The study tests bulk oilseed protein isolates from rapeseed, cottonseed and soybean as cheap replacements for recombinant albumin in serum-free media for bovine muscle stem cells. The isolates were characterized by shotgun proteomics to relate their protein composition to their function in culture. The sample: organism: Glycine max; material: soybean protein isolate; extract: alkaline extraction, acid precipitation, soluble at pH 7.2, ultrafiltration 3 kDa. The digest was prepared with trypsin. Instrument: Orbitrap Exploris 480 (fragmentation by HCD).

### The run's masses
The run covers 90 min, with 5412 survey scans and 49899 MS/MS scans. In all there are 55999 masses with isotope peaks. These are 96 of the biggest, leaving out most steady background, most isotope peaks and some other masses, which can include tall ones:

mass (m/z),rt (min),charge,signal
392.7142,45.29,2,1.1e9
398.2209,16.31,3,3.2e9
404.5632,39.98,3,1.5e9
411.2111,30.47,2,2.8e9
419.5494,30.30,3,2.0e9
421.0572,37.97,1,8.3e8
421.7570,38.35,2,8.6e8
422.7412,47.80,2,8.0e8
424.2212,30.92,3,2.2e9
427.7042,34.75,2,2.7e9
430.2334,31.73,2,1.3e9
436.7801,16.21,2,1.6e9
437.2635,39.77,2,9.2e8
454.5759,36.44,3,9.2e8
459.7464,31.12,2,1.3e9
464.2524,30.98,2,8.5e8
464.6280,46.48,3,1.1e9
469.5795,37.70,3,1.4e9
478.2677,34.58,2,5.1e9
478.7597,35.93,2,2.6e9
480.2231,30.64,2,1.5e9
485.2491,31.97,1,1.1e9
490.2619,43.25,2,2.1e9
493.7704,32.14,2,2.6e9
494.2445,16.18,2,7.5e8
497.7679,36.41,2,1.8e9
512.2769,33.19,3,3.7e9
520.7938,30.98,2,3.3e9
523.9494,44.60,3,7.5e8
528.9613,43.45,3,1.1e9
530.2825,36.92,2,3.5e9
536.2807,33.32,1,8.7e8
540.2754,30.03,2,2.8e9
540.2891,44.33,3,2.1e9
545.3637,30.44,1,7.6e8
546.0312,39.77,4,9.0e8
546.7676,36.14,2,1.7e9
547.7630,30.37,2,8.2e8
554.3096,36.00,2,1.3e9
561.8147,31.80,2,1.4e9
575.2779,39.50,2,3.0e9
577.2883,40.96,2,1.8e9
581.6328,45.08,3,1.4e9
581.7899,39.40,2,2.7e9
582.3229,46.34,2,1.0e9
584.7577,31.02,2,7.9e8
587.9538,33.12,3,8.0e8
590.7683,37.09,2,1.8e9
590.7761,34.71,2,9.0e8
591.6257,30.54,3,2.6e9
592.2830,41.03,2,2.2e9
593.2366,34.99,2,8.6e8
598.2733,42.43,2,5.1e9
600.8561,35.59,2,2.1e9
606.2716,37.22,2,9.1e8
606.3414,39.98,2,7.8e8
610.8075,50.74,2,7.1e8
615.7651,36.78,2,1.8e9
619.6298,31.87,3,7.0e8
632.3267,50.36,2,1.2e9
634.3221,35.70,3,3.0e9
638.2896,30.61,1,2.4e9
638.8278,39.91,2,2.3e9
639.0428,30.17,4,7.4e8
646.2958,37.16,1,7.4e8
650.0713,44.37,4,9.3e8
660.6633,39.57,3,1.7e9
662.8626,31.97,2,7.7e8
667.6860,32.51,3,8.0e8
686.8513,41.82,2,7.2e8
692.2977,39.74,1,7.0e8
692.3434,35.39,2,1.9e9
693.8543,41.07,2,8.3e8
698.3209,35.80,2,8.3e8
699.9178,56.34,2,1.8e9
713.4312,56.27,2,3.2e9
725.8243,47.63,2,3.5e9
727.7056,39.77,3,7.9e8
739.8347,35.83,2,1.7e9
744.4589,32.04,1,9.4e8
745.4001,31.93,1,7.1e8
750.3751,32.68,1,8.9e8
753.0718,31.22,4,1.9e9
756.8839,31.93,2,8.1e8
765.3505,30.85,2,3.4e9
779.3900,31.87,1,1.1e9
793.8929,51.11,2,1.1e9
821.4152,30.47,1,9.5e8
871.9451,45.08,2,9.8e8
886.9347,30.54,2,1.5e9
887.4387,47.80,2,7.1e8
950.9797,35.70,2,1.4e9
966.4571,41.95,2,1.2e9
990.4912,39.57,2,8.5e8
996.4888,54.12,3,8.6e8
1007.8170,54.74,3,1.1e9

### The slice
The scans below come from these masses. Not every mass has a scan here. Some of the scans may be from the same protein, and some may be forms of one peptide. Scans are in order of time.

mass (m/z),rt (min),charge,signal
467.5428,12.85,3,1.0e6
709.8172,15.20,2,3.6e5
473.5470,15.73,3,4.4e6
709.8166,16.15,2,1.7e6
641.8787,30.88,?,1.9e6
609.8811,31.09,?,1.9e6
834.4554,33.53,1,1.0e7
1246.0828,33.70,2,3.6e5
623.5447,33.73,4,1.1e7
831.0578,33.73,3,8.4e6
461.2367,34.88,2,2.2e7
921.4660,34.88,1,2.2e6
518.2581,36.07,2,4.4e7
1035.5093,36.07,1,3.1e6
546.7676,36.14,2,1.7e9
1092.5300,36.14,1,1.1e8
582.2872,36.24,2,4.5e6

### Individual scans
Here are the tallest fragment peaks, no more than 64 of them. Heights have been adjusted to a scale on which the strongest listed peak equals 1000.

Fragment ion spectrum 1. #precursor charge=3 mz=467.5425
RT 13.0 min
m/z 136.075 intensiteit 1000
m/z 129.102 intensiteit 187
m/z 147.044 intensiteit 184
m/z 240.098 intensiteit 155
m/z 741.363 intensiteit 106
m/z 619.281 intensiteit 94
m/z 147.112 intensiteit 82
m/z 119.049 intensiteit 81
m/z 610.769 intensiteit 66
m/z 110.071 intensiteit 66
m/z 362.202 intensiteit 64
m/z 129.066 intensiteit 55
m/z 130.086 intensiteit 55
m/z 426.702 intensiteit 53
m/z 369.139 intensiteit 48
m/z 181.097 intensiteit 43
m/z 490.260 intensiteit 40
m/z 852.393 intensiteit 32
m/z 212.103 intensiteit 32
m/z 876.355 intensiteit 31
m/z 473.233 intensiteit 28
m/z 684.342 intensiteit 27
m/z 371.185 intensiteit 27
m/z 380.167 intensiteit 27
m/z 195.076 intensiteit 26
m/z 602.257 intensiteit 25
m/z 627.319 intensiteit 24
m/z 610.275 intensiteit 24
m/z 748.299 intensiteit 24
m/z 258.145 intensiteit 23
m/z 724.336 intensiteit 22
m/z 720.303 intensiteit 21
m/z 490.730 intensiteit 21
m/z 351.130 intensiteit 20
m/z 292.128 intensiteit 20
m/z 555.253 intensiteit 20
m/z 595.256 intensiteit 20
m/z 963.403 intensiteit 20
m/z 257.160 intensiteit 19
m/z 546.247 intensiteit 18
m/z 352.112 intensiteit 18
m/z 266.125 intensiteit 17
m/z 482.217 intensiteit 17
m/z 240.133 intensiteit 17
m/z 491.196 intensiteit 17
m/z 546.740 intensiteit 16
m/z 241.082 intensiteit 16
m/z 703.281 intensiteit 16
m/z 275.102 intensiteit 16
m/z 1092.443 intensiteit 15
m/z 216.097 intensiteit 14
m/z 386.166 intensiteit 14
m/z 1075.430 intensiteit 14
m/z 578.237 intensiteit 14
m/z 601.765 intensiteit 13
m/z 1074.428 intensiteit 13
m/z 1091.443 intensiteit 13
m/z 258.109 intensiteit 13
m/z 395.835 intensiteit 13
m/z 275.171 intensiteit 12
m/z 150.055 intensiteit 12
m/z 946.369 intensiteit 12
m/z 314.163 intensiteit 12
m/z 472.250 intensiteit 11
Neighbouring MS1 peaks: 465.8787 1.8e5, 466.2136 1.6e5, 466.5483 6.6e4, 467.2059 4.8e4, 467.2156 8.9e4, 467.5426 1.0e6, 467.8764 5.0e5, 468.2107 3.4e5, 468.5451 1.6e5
Best candidate: YQQEQ(-17.03)GGHQSQK
Chance of being right: 0.70
Also possible: YQQ(-17.03)EQGGHQSQK (0.05)
From: Glycinin G1 (GY1, P04776), if the peptide is right
Fragment matches (first sequence): y1 +K at 147.11, y2 +Q at 275.17, y3 +S at 362.20, y4 +Q at 490.26, y5 +H at 627.32, y5^2+ at 314.16, y6 +G at 684.34, y7 +G at 741.36, y7^2+ at 371.19, y8 +Q(-17.03) at 852.39, y8^2+ at 426.70, y10^2+ +QE at 555.25, y11^2+ +Q at 619.28, b2 +YQ at 292.13, y1-18 at 129.10, y1-17 at 130.09, y2-18 at 257.16, y2-17 at 258.15, y4-18 at 472.25, y4-17 at 473.23, y7-17 at 724.34, y9-18^2+ at 482.22, y10-18^2+ at 546.25, y10-17^2+ at 546.74, y11-18^2+ at 610.28, y11-17^2+ at 610.77, b2-17 at 275.10, internal QS at 216.10, internal QE-18 at 240.10, internal EQ(-17.03) at 241.08, internal QE at 258.11, internal HQ at 266.13, internal QEQ(-17.03)-18 at 351.13, internal QEQ(-17.03) at 369.14, internal GGHQ at 380.17, internal QQE at 386.17, immonium H at 110.07, immonium Y at 136.08

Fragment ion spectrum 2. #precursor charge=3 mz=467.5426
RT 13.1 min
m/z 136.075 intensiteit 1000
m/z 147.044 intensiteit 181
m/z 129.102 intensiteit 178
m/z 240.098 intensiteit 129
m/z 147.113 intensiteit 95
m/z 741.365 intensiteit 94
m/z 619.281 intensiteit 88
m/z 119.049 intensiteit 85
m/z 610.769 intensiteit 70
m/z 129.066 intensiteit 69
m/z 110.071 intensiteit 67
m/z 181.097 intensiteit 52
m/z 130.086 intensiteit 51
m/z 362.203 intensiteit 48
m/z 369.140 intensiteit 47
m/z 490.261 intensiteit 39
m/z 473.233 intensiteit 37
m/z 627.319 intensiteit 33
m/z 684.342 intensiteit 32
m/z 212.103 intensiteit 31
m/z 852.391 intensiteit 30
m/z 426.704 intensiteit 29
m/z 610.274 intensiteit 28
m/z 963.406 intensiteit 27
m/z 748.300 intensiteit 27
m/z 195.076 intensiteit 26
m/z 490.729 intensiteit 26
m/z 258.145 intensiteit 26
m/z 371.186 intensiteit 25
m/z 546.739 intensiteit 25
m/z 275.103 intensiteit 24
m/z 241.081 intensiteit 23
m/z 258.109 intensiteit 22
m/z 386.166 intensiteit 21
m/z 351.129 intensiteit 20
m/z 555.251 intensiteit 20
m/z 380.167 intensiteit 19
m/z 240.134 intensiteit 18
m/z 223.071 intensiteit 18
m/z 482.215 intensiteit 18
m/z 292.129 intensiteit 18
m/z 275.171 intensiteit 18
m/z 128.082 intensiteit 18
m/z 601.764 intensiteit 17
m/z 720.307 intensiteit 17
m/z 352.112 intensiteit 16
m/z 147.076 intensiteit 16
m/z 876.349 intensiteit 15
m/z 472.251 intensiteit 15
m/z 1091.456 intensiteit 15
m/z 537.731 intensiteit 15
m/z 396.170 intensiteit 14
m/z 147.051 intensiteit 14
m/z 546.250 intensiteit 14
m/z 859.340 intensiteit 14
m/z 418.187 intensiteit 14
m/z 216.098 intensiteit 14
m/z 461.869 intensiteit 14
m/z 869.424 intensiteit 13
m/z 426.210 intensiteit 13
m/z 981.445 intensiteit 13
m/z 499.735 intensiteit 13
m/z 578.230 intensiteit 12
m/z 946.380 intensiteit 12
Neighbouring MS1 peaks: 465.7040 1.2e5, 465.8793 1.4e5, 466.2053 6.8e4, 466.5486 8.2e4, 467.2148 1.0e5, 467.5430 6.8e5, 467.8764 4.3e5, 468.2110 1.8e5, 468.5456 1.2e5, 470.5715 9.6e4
Best candidate: unassigned

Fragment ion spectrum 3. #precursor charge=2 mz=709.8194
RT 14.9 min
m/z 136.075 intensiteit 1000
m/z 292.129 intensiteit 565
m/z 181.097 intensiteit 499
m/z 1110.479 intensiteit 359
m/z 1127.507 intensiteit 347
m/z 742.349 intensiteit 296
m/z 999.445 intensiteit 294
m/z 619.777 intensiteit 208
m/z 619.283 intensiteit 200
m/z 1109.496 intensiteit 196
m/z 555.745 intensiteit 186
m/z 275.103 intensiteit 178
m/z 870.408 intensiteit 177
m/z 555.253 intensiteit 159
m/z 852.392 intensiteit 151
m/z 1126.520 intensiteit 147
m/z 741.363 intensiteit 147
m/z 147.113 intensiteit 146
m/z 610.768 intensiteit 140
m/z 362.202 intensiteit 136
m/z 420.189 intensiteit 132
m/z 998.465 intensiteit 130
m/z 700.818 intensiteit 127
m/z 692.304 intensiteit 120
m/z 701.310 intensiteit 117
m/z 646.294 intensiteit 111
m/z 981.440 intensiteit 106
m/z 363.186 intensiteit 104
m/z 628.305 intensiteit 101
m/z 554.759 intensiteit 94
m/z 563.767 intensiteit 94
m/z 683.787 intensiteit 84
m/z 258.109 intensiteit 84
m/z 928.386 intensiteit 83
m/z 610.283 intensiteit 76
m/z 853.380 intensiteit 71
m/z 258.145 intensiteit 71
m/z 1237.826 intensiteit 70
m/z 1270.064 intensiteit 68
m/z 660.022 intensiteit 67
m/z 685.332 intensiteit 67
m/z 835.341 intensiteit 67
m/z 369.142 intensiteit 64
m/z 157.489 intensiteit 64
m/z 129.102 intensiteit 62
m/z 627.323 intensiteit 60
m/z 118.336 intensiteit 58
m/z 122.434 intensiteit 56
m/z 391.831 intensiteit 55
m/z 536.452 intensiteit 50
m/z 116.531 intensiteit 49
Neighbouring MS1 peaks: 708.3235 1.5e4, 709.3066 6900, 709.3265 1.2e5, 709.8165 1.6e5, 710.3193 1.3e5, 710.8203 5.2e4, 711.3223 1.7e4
Best candidate: YQQEQGGHQSQ(+0.98)K
Chance of being right: 0.55
Also possible: YQQEQGGHQ(+0.98)SQK (0.40)
From: Glycinin G1 (GY1, P04776)
Fragment matches (first sequence): y1 +K at 147.11, y3 +SQ(+0.98) at 363.19, y5 +HQ at 628.31, y6 +G at 685.33, y7 +G at 742.35, y8 +Q at 870.41, y9 +E at 999.45, y10 +Q at 1127.51, b2 +YQ at 292.13, b3 +Q at 420.19, b8 at 928.39, y1-18 at 129.10, y2-18 at 258.15, y8-18 at 852.39, y8-17 at 853.38, y9-18 at 981.44, y10-18 at 1109.50, y10-17 at 1110.48, y10-18^2+ at 555.25, y10-17^2+ at 555.75, y11-18^2+ at 619.28, y11-17^2+ at 619.78, b2-17 at 275.10, parent-18^2+ at 700.82, parent-17^2+ at 701.31, internal QE at 258.11, immonium Y at 136.08

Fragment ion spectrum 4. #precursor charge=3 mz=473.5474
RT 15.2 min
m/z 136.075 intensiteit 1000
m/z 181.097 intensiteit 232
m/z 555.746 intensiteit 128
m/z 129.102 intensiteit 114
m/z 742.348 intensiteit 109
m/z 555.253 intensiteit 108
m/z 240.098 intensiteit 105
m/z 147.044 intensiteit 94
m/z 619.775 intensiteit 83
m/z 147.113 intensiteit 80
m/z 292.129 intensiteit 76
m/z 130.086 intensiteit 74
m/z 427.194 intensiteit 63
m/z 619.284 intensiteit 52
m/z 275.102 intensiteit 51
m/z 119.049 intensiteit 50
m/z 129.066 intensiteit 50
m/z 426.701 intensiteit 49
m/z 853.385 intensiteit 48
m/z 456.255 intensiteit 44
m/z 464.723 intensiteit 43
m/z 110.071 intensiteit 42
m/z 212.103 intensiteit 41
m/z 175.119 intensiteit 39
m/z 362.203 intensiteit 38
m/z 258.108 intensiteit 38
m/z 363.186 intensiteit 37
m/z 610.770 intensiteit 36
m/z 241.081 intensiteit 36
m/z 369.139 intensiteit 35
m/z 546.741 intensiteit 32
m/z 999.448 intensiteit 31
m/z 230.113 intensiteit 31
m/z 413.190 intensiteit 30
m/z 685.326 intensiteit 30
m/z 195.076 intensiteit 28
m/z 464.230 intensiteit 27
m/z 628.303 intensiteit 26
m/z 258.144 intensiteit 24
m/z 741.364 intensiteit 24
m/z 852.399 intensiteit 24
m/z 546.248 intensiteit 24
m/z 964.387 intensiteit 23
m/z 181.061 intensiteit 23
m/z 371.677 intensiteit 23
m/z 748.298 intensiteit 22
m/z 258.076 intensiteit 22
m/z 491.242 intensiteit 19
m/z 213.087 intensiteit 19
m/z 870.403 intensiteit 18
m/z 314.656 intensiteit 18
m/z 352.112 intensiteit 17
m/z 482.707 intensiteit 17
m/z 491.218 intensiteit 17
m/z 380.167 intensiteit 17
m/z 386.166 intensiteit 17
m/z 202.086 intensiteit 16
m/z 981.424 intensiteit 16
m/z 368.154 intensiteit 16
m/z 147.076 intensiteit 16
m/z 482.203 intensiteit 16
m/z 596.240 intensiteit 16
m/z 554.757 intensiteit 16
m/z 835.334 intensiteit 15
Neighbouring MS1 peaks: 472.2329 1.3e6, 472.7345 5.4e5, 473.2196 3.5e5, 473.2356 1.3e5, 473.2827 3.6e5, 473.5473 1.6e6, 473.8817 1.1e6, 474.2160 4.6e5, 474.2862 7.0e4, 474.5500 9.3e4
Best candidate: YQQEQGGHQ(+0.98)SQK
Chance of being right: 0.50
Also possible: YQQEQGGHQSQ(+0.98)K (0.45)
From: Glycinin G1 (GY1, P04776)
Fragment matches (first sequence): y1 +K at 147.11, y3 +SQ at 362.20, y4 +Q(+0.98) at 491.24, y5 +H at 628.30, y5^2+ at 314.66, y6 +G at 685.33, y7 +G at 742.35, y7^2+ at 371.68, y8 +Q at 870.40, y9 +E at 999.45, b2 +YQ at 292.13, y1-18 at 129.10, y1-17 at 130.09, y2-17 at 258.14, y8-18 at 852.40, y8-17 at 853.39, y8-18^2+ at 426.70, y8-17^2+ at 427.19, y9-18^2+ at 491.22, y10-18^2+ at 555.25, y10-17^2+ at 555.75, y11-18^2+ at 619.28, y11-17^2+ at 619.78, b2-17 at 275.10, internal QE-28 at 230.11, internal QE-18 at 240.10, internal QE at 258.11, internal QQE-18 at 368.15, internal QGGH at 380.17, internal QQE at 386.17, immonium H at 110.07, immonium Y at 136.08

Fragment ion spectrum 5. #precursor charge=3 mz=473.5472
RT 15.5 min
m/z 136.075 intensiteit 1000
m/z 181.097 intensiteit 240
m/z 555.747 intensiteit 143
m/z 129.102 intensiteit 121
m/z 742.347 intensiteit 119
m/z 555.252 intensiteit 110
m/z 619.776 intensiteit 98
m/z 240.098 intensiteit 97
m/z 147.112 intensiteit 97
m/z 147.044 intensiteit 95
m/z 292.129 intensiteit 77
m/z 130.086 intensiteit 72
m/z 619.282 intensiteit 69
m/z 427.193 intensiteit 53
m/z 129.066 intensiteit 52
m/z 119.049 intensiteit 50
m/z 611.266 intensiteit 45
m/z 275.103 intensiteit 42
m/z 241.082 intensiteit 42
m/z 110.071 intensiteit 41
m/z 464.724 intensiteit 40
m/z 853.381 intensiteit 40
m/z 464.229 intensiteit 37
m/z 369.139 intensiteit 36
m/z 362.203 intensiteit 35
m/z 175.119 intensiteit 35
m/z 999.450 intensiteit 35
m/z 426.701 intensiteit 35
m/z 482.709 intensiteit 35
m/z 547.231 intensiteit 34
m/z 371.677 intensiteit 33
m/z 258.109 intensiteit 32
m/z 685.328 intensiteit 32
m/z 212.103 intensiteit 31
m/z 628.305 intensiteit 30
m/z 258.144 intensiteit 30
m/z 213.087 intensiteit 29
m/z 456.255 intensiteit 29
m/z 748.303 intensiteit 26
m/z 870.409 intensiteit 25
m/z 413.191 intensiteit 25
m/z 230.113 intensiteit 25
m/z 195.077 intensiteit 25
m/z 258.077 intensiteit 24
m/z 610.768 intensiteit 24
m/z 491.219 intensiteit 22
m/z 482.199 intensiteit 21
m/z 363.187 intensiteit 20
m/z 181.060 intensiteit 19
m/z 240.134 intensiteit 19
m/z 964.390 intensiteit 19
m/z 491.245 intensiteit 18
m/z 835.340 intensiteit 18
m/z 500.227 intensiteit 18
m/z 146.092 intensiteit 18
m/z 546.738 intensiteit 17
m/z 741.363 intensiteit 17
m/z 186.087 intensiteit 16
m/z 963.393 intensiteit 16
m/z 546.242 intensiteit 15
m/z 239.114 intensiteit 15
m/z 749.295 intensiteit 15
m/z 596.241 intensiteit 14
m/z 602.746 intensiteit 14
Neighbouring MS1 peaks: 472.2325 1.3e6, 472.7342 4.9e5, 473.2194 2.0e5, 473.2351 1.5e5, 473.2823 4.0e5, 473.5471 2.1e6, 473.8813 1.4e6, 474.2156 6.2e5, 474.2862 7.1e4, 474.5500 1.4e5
Best candidate: YQQEQGGHQSQ(+0.98)K
Chance of being right: 0.50
Also possible: YQQEQGGHQ(+0.98)SQK (0.45)
From: Glycinin G1 (GY1, P04776)
Fragment matches (first sequence): y1 +K at 147.11, y3 +SQ(+0.98) at 363.19, y4 +Q at 491.25, y5 +H at 628.31, y6 +G at 685.33, y7 +G at 742.35, y7^2+ at 371.68, y8 +Q at 870.41, y9 +E at 999.45, y9^2+ at 500.23, b2 +YQ at 292.13, y1-18 at 129.10, y1-17 at 130.09, y2-18 at 258.14, y8-17 at 853.38, y8-18^2+ at 426.70, y8-17^2+ at 427.19, y9-18^2+ at 491.22, y10-18^2+ at 555.25, y10-17^2+ at 555.75, y11-18^2+ at 619.28, y11-17^2+ at 619.78, b2-17 at 275.10, internal QG at 186.09, internal QE-28 at 230.11, internal QE-18 at 240.10, internal QE at 258.11, internal HQSQ(+0.98) at 482.20, immonium H at 110.07, immonium Y at 136.08

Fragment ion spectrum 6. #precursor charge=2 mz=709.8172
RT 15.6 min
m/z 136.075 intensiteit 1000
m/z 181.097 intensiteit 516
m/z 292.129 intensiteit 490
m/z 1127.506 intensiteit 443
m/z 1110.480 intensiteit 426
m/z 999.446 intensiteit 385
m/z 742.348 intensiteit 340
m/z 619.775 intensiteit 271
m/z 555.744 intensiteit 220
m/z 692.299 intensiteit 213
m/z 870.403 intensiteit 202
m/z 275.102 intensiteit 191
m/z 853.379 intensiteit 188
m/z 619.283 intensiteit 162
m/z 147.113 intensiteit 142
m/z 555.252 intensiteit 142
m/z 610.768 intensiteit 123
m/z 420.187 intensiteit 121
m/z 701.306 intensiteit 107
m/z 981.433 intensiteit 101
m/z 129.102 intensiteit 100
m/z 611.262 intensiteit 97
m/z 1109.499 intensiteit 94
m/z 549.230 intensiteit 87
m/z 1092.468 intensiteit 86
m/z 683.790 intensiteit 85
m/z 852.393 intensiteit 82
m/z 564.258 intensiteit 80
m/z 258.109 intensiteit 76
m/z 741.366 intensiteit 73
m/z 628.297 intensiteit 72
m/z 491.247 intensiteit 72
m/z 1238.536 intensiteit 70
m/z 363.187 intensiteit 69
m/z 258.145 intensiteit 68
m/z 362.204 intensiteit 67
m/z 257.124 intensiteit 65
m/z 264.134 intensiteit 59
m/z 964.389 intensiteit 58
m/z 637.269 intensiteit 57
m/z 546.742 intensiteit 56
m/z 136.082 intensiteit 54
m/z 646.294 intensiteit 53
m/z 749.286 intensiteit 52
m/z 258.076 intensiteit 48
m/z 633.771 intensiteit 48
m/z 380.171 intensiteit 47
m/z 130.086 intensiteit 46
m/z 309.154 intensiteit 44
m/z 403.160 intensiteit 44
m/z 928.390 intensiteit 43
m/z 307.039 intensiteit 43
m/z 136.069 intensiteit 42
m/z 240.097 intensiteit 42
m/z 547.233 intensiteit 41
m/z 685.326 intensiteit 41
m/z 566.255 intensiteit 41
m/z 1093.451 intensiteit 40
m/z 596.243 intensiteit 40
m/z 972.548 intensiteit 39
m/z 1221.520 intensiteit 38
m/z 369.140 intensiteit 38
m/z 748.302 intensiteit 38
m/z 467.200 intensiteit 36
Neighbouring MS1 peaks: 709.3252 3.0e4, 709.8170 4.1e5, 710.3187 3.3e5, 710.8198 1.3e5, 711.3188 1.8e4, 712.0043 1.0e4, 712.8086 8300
Best candidate: YQQEQGGHQSQ(+0.98)K
Chance of being right: 0.70
Also possible: YQQEQGGHQ(+0.98)SQK (0.25)
From: Glycinin G1 (GY1, P04776)
Fragment matches (first sequence): y1 +K at 147.11, y3 +SQ(+0.98) at 363.19, y4 +Q at 491.25, y6 +GH at 685.33, y7 +G at 742.35, y8 +Q at 870.40, y9 +E at 999.45, y10 +Q at 1127.51, y10^2+ at 564.26, b2 +YQ at 292.13, b3 +Q at 420.19, b4 +E at 549.23, b8 at 928.39, y1-18 at 129.10, y1-17 at 130.09, y2-18 at 258.15, y8-18 at 852.39, y8-17 at 853.38, y9-18 at 981.43, y10-18 at 1109.50, y10-17 at 1110.48, y10-18^2+ at 555.25, y10-17^2+ at 555.74, y11-17 at 1238.54, y11-18^2+ at 619.28, y11-17^2+ at 619.78, b2-17 at 275.10, b3-17 at 403.16, a2 at 264.13, parent-17^2+ at 701.31, internal QE-18 at 240.10, internal QQ at 257.12, internal QE at 258.11, internal QGGH at 380.17, immonium Y at 136.08

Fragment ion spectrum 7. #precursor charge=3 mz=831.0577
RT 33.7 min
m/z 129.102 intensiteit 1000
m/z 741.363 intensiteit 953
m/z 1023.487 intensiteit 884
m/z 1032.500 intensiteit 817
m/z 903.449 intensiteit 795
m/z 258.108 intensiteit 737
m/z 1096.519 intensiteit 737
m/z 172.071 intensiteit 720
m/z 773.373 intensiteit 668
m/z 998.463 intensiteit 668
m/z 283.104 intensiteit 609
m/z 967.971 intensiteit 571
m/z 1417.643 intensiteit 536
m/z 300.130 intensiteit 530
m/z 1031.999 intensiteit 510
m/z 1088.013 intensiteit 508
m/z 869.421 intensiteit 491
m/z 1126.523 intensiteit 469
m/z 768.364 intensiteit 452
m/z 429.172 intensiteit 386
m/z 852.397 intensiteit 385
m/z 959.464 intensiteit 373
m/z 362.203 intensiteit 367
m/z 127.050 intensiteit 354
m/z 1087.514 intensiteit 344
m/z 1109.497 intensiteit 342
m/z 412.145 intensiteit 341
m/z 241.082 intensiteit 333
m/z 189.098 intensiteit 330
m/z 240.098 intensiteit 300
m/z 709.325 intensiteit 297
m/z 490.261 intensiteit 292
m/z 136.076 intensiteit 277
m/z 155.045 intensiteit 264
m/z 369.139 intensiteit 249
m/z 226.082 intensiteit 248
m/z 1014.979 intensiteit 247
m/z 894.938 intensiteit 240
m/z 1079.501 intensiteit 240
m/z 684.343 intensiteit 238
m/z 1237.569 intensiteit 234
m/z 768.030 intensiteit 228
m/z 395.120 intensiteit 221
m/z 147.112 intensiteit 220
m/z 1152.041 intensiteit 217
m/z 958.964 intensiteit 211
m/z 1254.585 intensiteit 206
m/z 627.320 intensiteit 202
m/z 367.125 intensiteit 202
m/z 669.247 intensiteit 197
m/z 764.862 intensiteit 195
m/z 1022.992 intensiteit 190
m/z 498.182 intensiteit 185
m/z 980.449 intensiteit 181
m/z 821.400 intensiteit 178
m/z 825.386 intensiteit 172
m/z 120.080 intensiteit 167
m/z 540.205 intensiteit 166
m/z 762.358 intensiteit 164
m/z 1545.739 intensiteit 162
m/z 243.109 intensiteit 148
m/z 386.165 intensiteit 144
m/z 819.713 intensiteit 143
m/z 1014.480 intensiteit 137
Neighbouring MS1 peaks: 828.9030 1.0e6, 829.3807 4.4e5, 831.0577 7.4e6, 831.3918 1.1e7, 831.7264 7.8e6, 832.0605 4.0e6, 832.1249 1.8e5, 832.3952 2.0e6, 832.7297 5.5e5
Best candidate: GNQEQEFLKYQQEQGGHQSQK
Chance of being right: 0.99
From: Glycinin G1 (GY1, P04776)
Fragment matches: y1 +K at 147.11, y3 +SQ at 362.20, y4 +Q at 490.26, y5 +H at 627.32, y6 +G at 684.34, y7 +G at 741.36, y8 +Q at 869.42, y9 +E at 998.46, y10 +Q at 1126.52, y11 +Q at 1254.59, y12 +Y at 1417.64, y12^2+ at 709.33, y13 +K at 1545.74, y13^2+ at 773.37, y15^2+ +FL at 903.45, y16^2+ +E at 967.97, y17^2+ +Q at 1032.00, y18^2+ +E at 1096.52, b2 +GN at 172.07, b3 +Q at 300.13, b4 +E at 429.17, y1-18 at 129.10, y8-17 at 852.40, y9-18 at 980.45, y10-17 at 1109.50, y13-17^2+ at 764.86, y14-17^2+ at 821.40, y15-17^2+ at 894.94, y16-18^2+ at 958.96, y16-17^2+ at 959.46, y17-18^2+ at 1022.99, y17-17^2+ at 1023.49, y18-18^2+ at 1087.51, y18-17^2+ at 1088.01, y19-17^2+ at 1152.04, b2-17 at 155.05, b3-17 at 283.10, b4-17 at 412.15, b5-17 at 540.21, b6-17 at 669.25, parent-17^3+ at 825.39, internal QE-18 at 240.10, internal NQ at 243.11, internal QE at 258.11, internal QEQ at 386.17, immonium F at 120.08, immonium Y at 136.08, y17^2+ M+1 at 1032.50

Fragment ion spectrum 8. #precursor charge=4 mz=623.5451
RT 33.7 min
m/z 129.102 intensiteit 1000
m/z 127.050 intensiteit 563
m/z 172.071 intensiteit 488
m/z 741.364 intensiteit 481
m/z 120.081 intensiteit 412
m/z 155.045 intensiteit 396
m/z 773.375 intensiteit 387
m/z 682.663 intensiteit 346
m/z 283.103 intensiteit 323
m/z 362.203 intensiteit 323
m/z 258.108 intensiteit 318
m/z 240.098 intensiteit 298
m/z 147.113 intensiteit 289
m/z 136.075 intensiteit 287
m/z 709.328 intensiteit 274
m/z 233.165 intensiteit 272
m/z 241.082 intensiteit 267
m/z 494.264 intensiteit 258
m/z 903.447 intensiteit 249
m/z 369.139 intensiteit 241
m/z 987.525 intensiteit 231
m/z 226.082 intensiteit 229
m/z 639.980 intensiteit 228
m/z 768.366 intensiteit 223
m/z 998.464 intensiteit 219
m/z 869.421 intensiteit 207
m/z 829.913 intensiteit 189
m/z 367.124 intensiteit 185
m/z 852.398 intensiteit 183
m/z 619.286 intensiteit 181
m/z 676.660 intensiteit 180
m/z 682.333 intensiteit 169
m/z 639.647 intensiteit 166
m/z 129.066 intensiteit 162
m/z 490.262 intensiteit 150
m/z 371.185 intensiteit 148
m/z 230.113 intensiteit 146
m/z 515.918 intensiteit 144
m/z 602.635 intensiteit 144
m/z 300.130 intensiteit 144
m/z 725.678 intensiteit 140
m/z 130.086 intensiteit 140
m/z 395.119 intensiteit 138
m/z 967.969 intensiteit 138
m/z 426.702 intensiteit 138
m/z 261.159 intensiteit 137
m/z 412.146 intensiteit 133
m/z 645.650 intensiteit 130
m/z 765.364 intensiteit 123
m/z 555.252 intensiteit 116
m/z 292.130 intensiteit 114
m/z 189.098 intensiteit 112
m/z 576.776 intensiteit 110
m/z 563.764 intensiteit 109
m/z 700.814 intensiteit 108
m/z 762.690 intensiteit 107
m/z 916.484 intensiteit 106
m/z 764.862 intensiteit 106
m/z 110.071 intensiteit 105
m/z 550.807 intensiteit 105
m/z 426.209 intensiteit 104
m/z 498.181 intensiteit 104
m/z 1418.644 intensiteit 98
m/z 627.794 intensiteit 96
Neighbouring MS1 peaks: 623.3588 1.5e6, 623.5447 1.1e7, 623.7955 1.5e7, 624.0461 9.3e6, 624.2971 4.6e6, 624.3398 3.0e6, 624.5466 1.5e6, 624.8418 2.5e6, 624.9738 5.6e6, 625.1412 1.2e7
The same neutral mass as scan 7, in a different charge state and at about the same time. Shared peaks include scan 7's y4, y7, y8, y9, y12^2+, y13^2+, y15^2+ and y16^2+.
Best candidate: GNQEQEFLKYQQEQGGHQSQK
Chance of being right: 0.99
From: Glycinin G1 (GY1, P04776)
Fragment matches: y1 +K at 147.11, y3 +SQ at 362.20, y4 +Q at 490.26, y7 +GGH at 741.36, y7^2+ at 371.19, y8 +Q at 869.42, y9 +E at 998.46, y10^2+ +Q at 563.76, y11^2+ +Q at 627.79, y12^2+ +Y at 709.33, y13^2+ +K at 773.38, y13^3+ at 515.92, y14^2+ +L at 829.91, y15^2+ +F at 903.45, y15^3+ at 602.64, y16^2+ +E at 967.97, y16^3+ at 645.65, b2 +GN at 172.07, b3 +Q at 300.13, y1-18 at 129.10, y1-17 at 130.09, y8-17 at 852.40, y8-18^2+ at 426.21, y8-17^2+ at 426.70, y10-17^2+ at 555.25, y12-17^2+ at 700.81, y13-17^2+ at 764.86, b2-17 at 155.05, b3-17 at 283.10, b4-17 at 412.15, internal QE-28 at 230.11, internal FL-28 at 233.17, internal QE-18 at 240.10, internal QE at 258.11, internal FL at 261.16, internal YQ at 292.13, immonium H at 110.07, immonium F at 120.08, immonium Y at 136.08, y13-17^2+ M+1 at 765.36

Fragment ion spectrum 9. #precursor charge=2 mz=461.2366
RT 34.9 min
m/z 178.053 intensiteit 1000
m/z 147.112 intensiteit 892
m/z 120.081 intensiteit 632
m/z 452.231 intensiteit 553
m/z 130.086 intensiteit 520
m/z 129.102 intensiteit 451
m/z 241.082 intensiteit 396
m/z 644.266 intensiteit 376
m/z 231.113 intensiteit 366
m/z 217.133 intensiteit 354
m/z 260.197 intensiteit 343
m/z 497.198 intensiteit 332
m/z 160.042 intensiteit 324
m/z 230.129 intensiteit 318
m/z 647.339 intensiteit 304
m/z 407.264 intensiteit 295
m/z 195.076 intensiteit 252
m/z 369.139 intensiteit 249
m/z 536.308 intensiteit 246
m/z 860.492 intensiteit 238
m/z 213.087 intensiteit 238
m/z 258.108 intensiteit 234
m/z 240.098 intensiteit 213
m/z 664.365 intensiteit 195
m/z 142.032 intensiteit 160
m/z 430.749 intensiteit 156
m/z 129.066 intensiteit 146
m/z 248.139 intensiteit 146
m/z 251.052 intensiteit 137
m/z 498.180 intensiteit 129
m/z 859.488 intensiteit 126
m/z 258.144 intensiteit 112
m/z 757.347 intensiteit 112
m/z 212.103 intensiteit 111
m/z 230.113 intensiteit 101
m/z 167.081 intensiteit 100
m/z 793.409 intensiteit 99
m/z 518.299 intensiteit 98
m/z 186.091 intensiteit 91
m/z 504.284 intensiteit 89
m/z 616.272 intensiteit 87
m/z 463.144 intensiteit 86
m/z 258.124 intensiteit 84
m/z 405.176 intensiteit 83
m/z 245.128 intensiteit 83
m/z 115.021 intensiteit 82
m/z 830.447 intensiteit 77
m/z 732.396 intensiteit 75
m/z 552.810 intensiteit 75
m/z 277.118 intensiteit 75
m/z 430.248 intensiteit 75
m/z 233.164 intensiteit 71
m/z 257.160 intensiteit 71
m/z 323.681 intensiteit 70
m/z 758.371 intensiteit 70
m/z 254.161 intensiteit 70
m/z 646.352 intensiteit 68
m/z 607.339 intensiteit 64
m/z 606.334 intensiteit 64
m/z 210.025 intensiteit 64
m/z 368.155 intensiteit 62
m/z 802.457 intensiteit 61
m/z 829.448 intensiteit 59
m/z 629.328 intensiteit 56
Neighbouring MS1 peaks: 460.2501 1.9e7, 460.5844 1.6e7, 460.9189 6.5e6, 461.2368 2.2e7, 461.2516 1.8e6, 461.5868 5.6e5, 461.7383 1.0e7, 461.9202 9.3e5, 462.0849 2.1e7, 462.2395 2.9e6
Best candidate: QEQEFLK
Chance of being right: 0.99
From: Glycinin G1 (GY1, P04776) (or a close relative)
Fragment matches: y1 +K at 147.11, y2 +L at 260.20, y3 +F at 407.26, y4 +E at 536.31, y5 +Q at 664.37, y6 +E at 793.41, b2 +QE at 258.11, y1-18 at 129.10, y1-17 at 130.09, y4-18 at 518.30, y5-18 at 646.35, y5-17 at 647.34, y5-18^2+ at 323.68, b2-18 at 240.10, b2-17 at 241.08, b3-18 at 368.16, b3-17 at 369.14, b4-18 at 497.20, b4-17 at 498.18, b5-18 at 644.27, b6-18 at 757.35, a2 at 230.11, parent-18^2+ at 452.23, internal EF at 277.12, internal QEF at 405.18, immonium F at 120.08

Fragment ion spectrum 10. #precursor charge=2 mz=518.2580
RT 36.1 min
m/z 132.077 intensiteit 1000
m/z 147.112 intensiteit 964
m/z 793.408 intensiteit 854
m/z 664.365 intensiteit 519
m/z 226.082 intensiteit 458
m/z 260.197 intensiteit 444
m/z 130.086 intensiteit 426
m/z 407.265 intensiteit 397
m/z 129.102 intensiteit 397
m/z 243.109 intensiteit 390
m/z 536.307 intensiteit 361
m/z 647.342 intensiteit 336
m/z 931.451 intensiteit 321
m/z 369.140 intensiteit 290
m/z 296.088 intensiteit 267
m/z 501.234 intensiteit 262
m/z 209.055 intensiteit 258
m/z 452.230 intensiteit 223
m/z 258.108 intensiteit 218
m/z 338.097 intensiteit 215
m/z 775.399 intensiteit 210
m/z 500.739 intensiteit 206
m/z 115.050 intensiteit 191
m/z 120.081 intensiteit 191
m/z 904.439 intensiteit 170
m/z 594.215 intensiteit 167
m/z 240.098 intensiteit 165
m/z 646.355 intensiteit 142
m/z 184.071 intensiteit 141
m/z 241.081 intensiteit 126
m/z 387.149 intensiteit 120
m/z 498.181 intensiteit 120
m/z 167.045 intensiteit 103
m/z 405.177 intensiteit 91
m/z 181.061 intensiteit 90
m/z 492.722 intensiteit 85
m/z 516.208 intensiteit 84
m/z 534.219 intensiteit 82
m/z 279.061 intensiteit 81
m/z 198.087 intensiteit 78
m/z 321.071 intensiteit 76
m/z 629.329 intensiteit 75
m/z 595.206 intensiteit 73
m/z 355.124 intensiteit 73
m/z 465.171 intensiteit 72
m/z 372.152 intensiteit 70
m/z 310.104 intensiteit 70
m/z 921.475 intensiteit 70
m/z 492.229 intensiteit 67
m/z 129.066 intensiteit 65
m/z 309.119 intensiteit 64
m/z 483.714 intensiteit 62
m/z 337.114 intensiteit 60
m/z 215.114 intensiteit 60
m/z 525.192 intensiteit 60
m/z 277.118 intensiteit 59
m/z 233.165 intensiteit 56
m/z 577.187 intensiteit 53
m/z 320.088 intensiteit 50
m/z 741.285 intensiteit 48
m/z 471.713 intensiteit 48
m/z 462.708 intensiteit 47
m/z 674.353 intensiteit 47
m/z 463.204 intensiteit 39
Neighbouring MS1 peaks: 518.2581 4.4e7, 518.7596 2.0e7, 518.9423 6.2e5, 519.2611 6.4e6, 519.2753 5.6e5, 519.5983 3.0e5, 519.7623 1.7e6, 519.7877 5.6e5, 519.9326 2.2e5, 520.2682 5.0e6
Against scan 9, this peptide measures about 114.04 Da heavier. Recurring here: that scan's y1, y2, y3, y4, y5 and y6. Shifted by that mass: scan 9's b2 to 372.15 (b3 here).
Best candidate: NQEQEFLK
Chance of being right: 0.99
From: Glycinin G1 (GY1, P04776) (or a close relative)
Fragment matches: y1 +K at 147.11, y2 +L at 260.20, y3 +F at 407.27, y4 +E at 536.31, y5 +Q at 664.37, y6 +E at 793.41, y7 +Q at 921.48, b2 +NQ at 243.11, b3 +E at 372.15, y1-18 at 129.10, y1-17 at 130.09, y5-18 at 646.36, y5-17 at 647.34, y6-18 at 775.40, y7-17 at 904.44, y7-18^2+ at 452.23, b2-17 at 226.08, b3-17 at 355.12, a2 at 215.11, internal QE-18 at 240.10, internal QE at 258.11, internal EF at 277.12, internal EQE-18 at 369.14, internal EQE at 387.15, internal QEF at 405.18, internal EQEF at 534.22, immonium F at 120.08

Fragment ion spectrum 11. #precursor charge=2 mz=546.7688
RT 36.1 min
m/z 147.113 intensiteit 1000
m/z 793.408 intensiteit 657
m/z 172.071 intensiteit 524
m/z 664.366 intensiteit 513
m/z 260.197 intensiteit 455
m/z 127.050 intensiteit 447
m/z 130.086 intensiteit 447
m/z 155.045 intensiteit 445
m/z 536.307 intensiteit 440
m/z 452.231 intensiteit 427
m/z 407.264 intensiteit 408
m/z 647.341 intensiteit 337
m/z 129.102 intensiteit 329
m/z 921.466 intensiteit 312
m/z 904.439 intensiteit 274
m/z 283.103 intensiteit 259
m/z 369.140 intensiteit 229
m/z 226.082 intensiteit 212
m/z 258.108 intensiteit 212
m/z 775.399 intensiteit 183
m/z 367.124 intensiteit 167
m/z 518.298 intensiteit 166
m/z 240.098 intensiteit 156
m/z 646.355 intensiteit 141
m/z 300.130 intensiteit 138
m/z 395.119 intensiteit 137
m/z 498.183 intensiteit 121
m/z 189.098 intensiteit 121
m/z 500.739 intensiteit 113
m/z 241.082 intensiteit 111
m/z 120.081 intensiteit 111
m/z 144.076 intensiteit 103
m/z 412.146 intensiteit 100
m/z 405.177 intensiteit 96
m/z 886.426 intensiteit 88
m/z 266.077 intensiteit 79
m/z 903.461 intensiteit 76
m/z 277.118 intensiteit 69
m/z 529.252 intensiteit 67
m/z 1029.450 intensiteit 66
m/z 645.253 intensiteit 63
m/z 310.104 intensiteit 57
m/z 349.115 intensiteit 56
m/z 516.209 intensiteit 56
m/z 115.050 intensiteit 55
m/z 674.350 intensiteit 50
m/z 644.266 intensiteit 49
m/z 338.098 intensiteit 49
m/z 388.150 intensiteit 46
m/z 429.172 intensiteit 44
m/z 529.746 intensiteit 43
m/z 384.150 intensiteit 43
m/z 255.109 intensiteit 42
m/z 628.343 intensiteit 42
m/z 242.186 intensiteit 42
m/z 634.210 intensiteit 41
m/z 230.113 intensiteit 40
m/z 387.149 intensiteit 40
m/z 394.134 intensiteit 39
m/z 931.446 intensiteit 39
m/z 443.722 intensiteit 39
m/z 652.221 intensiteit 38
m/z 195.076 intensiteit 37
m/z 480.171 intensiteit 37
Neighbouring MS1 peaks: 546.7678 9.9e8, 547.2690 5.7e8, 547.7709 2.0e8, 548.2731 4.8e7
Relative to scan 10, this peptide measures about 57.02 Da heavier. Recurring here: scan 10's y1, y2, y3, y4, y5, y6 and y7. Moved by the same mass: scan 10's b2 to 300.13 (b3 here), b3 to 429.17 (b4 here).
Best candidate: GNQEQEFLK
Chance of being right: 0.99
From: Glycinin G1 (GY1, P04776) (or a close relative)
Fragment matches: y1 +K at 147.11, y2 +L at 260.20, y3 +F at 407.26, y4 +E at 536.31, y5 +Q at 664.37, y6 +E at 793.41, y7 +Q at 921.47, b2 +GN at 172.07, b3 +Q at 300.13, b4 +E at 429.17, y1-18 at 129.10, y1-17 at 130.09, y2-18 at 242.19, y4-18 at 518.30, y5-18 at 646.36, y5-17 at 647.34, y6-18 at 775.40, y7-18 at 903.46, y7-17 at 904.44, y7-18^2+ at 452.23, b2-17 at 155.05, b3-17 at 283.10, b4-17 at 412.15, a2 at 144.08, internal QE-28 at 230.11, internal QE-18 at 240.10, internal QE at 258.11, internal EF at 277.12, internal EQE-18 at 369.14, internal EQE at 387.15, internal QEF at 405.18, immonium F at 120.08

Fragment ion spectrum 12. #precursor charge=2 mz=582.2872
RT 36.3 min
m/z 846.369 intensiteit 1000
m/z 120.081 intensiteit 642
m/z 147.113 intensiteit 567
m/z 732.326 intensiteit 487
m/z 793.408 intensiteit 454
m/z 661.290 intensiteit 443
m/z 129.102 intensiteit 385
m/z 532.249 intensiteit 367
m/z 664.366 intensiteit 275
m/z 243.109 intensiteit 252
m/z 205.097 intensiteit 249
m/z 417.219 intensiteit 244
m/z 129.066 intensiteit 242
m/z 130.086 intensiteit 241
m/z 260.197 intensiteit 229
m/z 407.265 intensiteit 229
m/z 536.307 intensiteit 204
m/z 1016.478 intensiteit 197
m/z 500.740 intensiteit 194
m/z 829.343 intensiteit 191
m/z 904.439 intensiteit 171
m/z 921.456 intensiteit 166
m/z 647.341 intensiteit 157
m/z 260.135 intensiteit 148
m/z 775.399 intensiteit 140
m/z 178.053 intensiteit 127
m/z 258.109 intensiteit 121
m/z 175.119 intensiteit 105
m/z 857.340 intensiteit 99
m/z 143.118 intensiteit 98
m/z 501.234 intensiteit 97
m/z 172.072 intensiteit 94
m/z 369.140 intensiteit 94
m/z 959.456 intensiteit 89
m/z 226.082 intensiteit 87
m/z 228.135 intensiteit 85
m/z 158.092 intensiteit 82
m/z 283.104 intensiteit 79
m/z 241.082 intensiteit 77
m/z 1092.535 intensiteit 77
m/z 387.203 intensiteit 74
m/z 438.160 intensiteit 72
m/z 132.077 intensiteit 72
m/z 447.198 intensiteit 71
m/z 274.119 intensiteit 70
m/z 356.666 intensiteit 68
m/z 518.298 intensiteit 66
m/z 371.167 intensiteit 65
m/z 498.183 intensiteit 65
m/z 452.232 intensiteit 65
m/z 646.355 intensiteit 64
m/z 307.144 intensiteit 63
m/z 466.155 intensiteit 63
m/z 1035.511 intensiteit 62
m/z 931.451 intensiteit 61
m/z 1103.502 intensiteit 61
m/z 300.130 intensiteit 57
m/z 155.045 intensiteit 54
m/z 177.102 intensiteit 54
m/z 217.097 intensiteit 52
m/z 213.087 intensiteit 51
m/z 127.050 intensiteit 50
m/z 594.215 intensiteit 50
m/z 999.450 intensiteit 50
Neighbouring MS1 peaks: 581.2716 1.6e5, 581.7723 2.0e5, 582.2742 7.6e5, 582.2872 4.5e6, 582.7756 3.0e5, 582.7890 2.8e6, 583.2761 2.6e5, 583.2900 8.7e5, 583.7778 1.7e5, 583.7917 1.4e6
Compared with scan 11, this peptide measures about 71.04 Da heavier. The peaks in common include scan 11's y1, y2, y3, y4, y5 and y6. Moved by the same mass: that scan's b2 to 243.11 (b3 here), b3 to 371.17 (b4 here).
Best candidate: AGNQEQEFLK
Chance of being right: 0.99
From: Glycinin G1 (GY1, P04776) (or a close relative)
Fragment matches: y1 +K at 147.11, y2 +L at 260.20, y3 +F at 407.27, y4 +E at 536.31, y5 +Q at 664.37, y6 +E at 793.41, y8 +NQ at 1035.51, y9 +G at 1092.54, b2 +AG at 129.07, b3 +N at 243.11, b4 +Q at 371.17, y1-18 at 129.10, y1-17 at 130.09, y4-18 at 518.30, y5-18 at 646.36, y5-17 at 647.34, y6-18 at 775.40, y7-17 at 904.44, y7-18^2+ at 452.23, b3-17 at 226.08, b9-18 at 999.45, internal GN at 172.07, internal QE at 258.11, internal GNQ at 300.13, immonium F at 120.08

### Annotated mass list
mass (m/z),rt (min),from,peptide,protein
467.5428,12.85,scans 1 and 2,YQQEQ(-17.03)GGHQSQK (uncertain),"GY1, if the peptide is right"
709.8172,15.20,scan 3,YQQEQGGHQSQ(+0.98)K (site uncertain),GY1
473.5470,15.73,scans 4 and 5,YQQEQGGHQ(+0.98)SQK (site uncertain),GY1
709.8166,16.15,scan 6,YQQEQGGHQSQ(+0.98)K (site uncertain),GY1
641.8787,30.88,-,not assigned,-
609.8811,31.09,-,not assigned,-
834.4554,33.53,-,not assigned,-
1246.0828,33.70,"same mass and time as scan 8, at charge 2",GNQEQEFLKYQQEQGGHQSQK,GY1
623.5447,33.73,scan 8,GNQEQEFLKYQQEQGGHQSQK,GY1
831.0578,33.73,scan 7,GNQEQEFLKYQQEQGGHQSQK,GY1
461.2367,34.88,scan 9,QEQEFLK,GY1 (or a close relative)
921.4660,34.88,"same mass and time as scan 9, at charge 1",QEQEFLK,GY1 (or a close relative)
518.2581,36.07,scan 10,NQEQEFLK,GY1 (or a close relative)
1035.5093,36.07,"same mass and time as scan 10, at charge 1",NQEQEFLK,GY1 (or a close relative)
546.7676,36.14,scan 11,GNQEQEFLK,GY1 (or a close relative)
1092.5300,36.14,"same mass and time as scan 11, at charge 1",GNQEQEFLK,GY1 (or a close relative)
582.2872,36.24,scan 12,AGNQEQEFLK,GY1 (or a close relative)

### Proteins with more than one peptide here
- Scans 3, 4, 5, 6, 7, 8, 9, 10, 11 and 12: 6 peptides of Glycinin G1 (GY1, P04776). These scans cover residues 185-206 of its 495 residues. 4 of the peptides could also come from a close relative. Scan 1 may belong here too.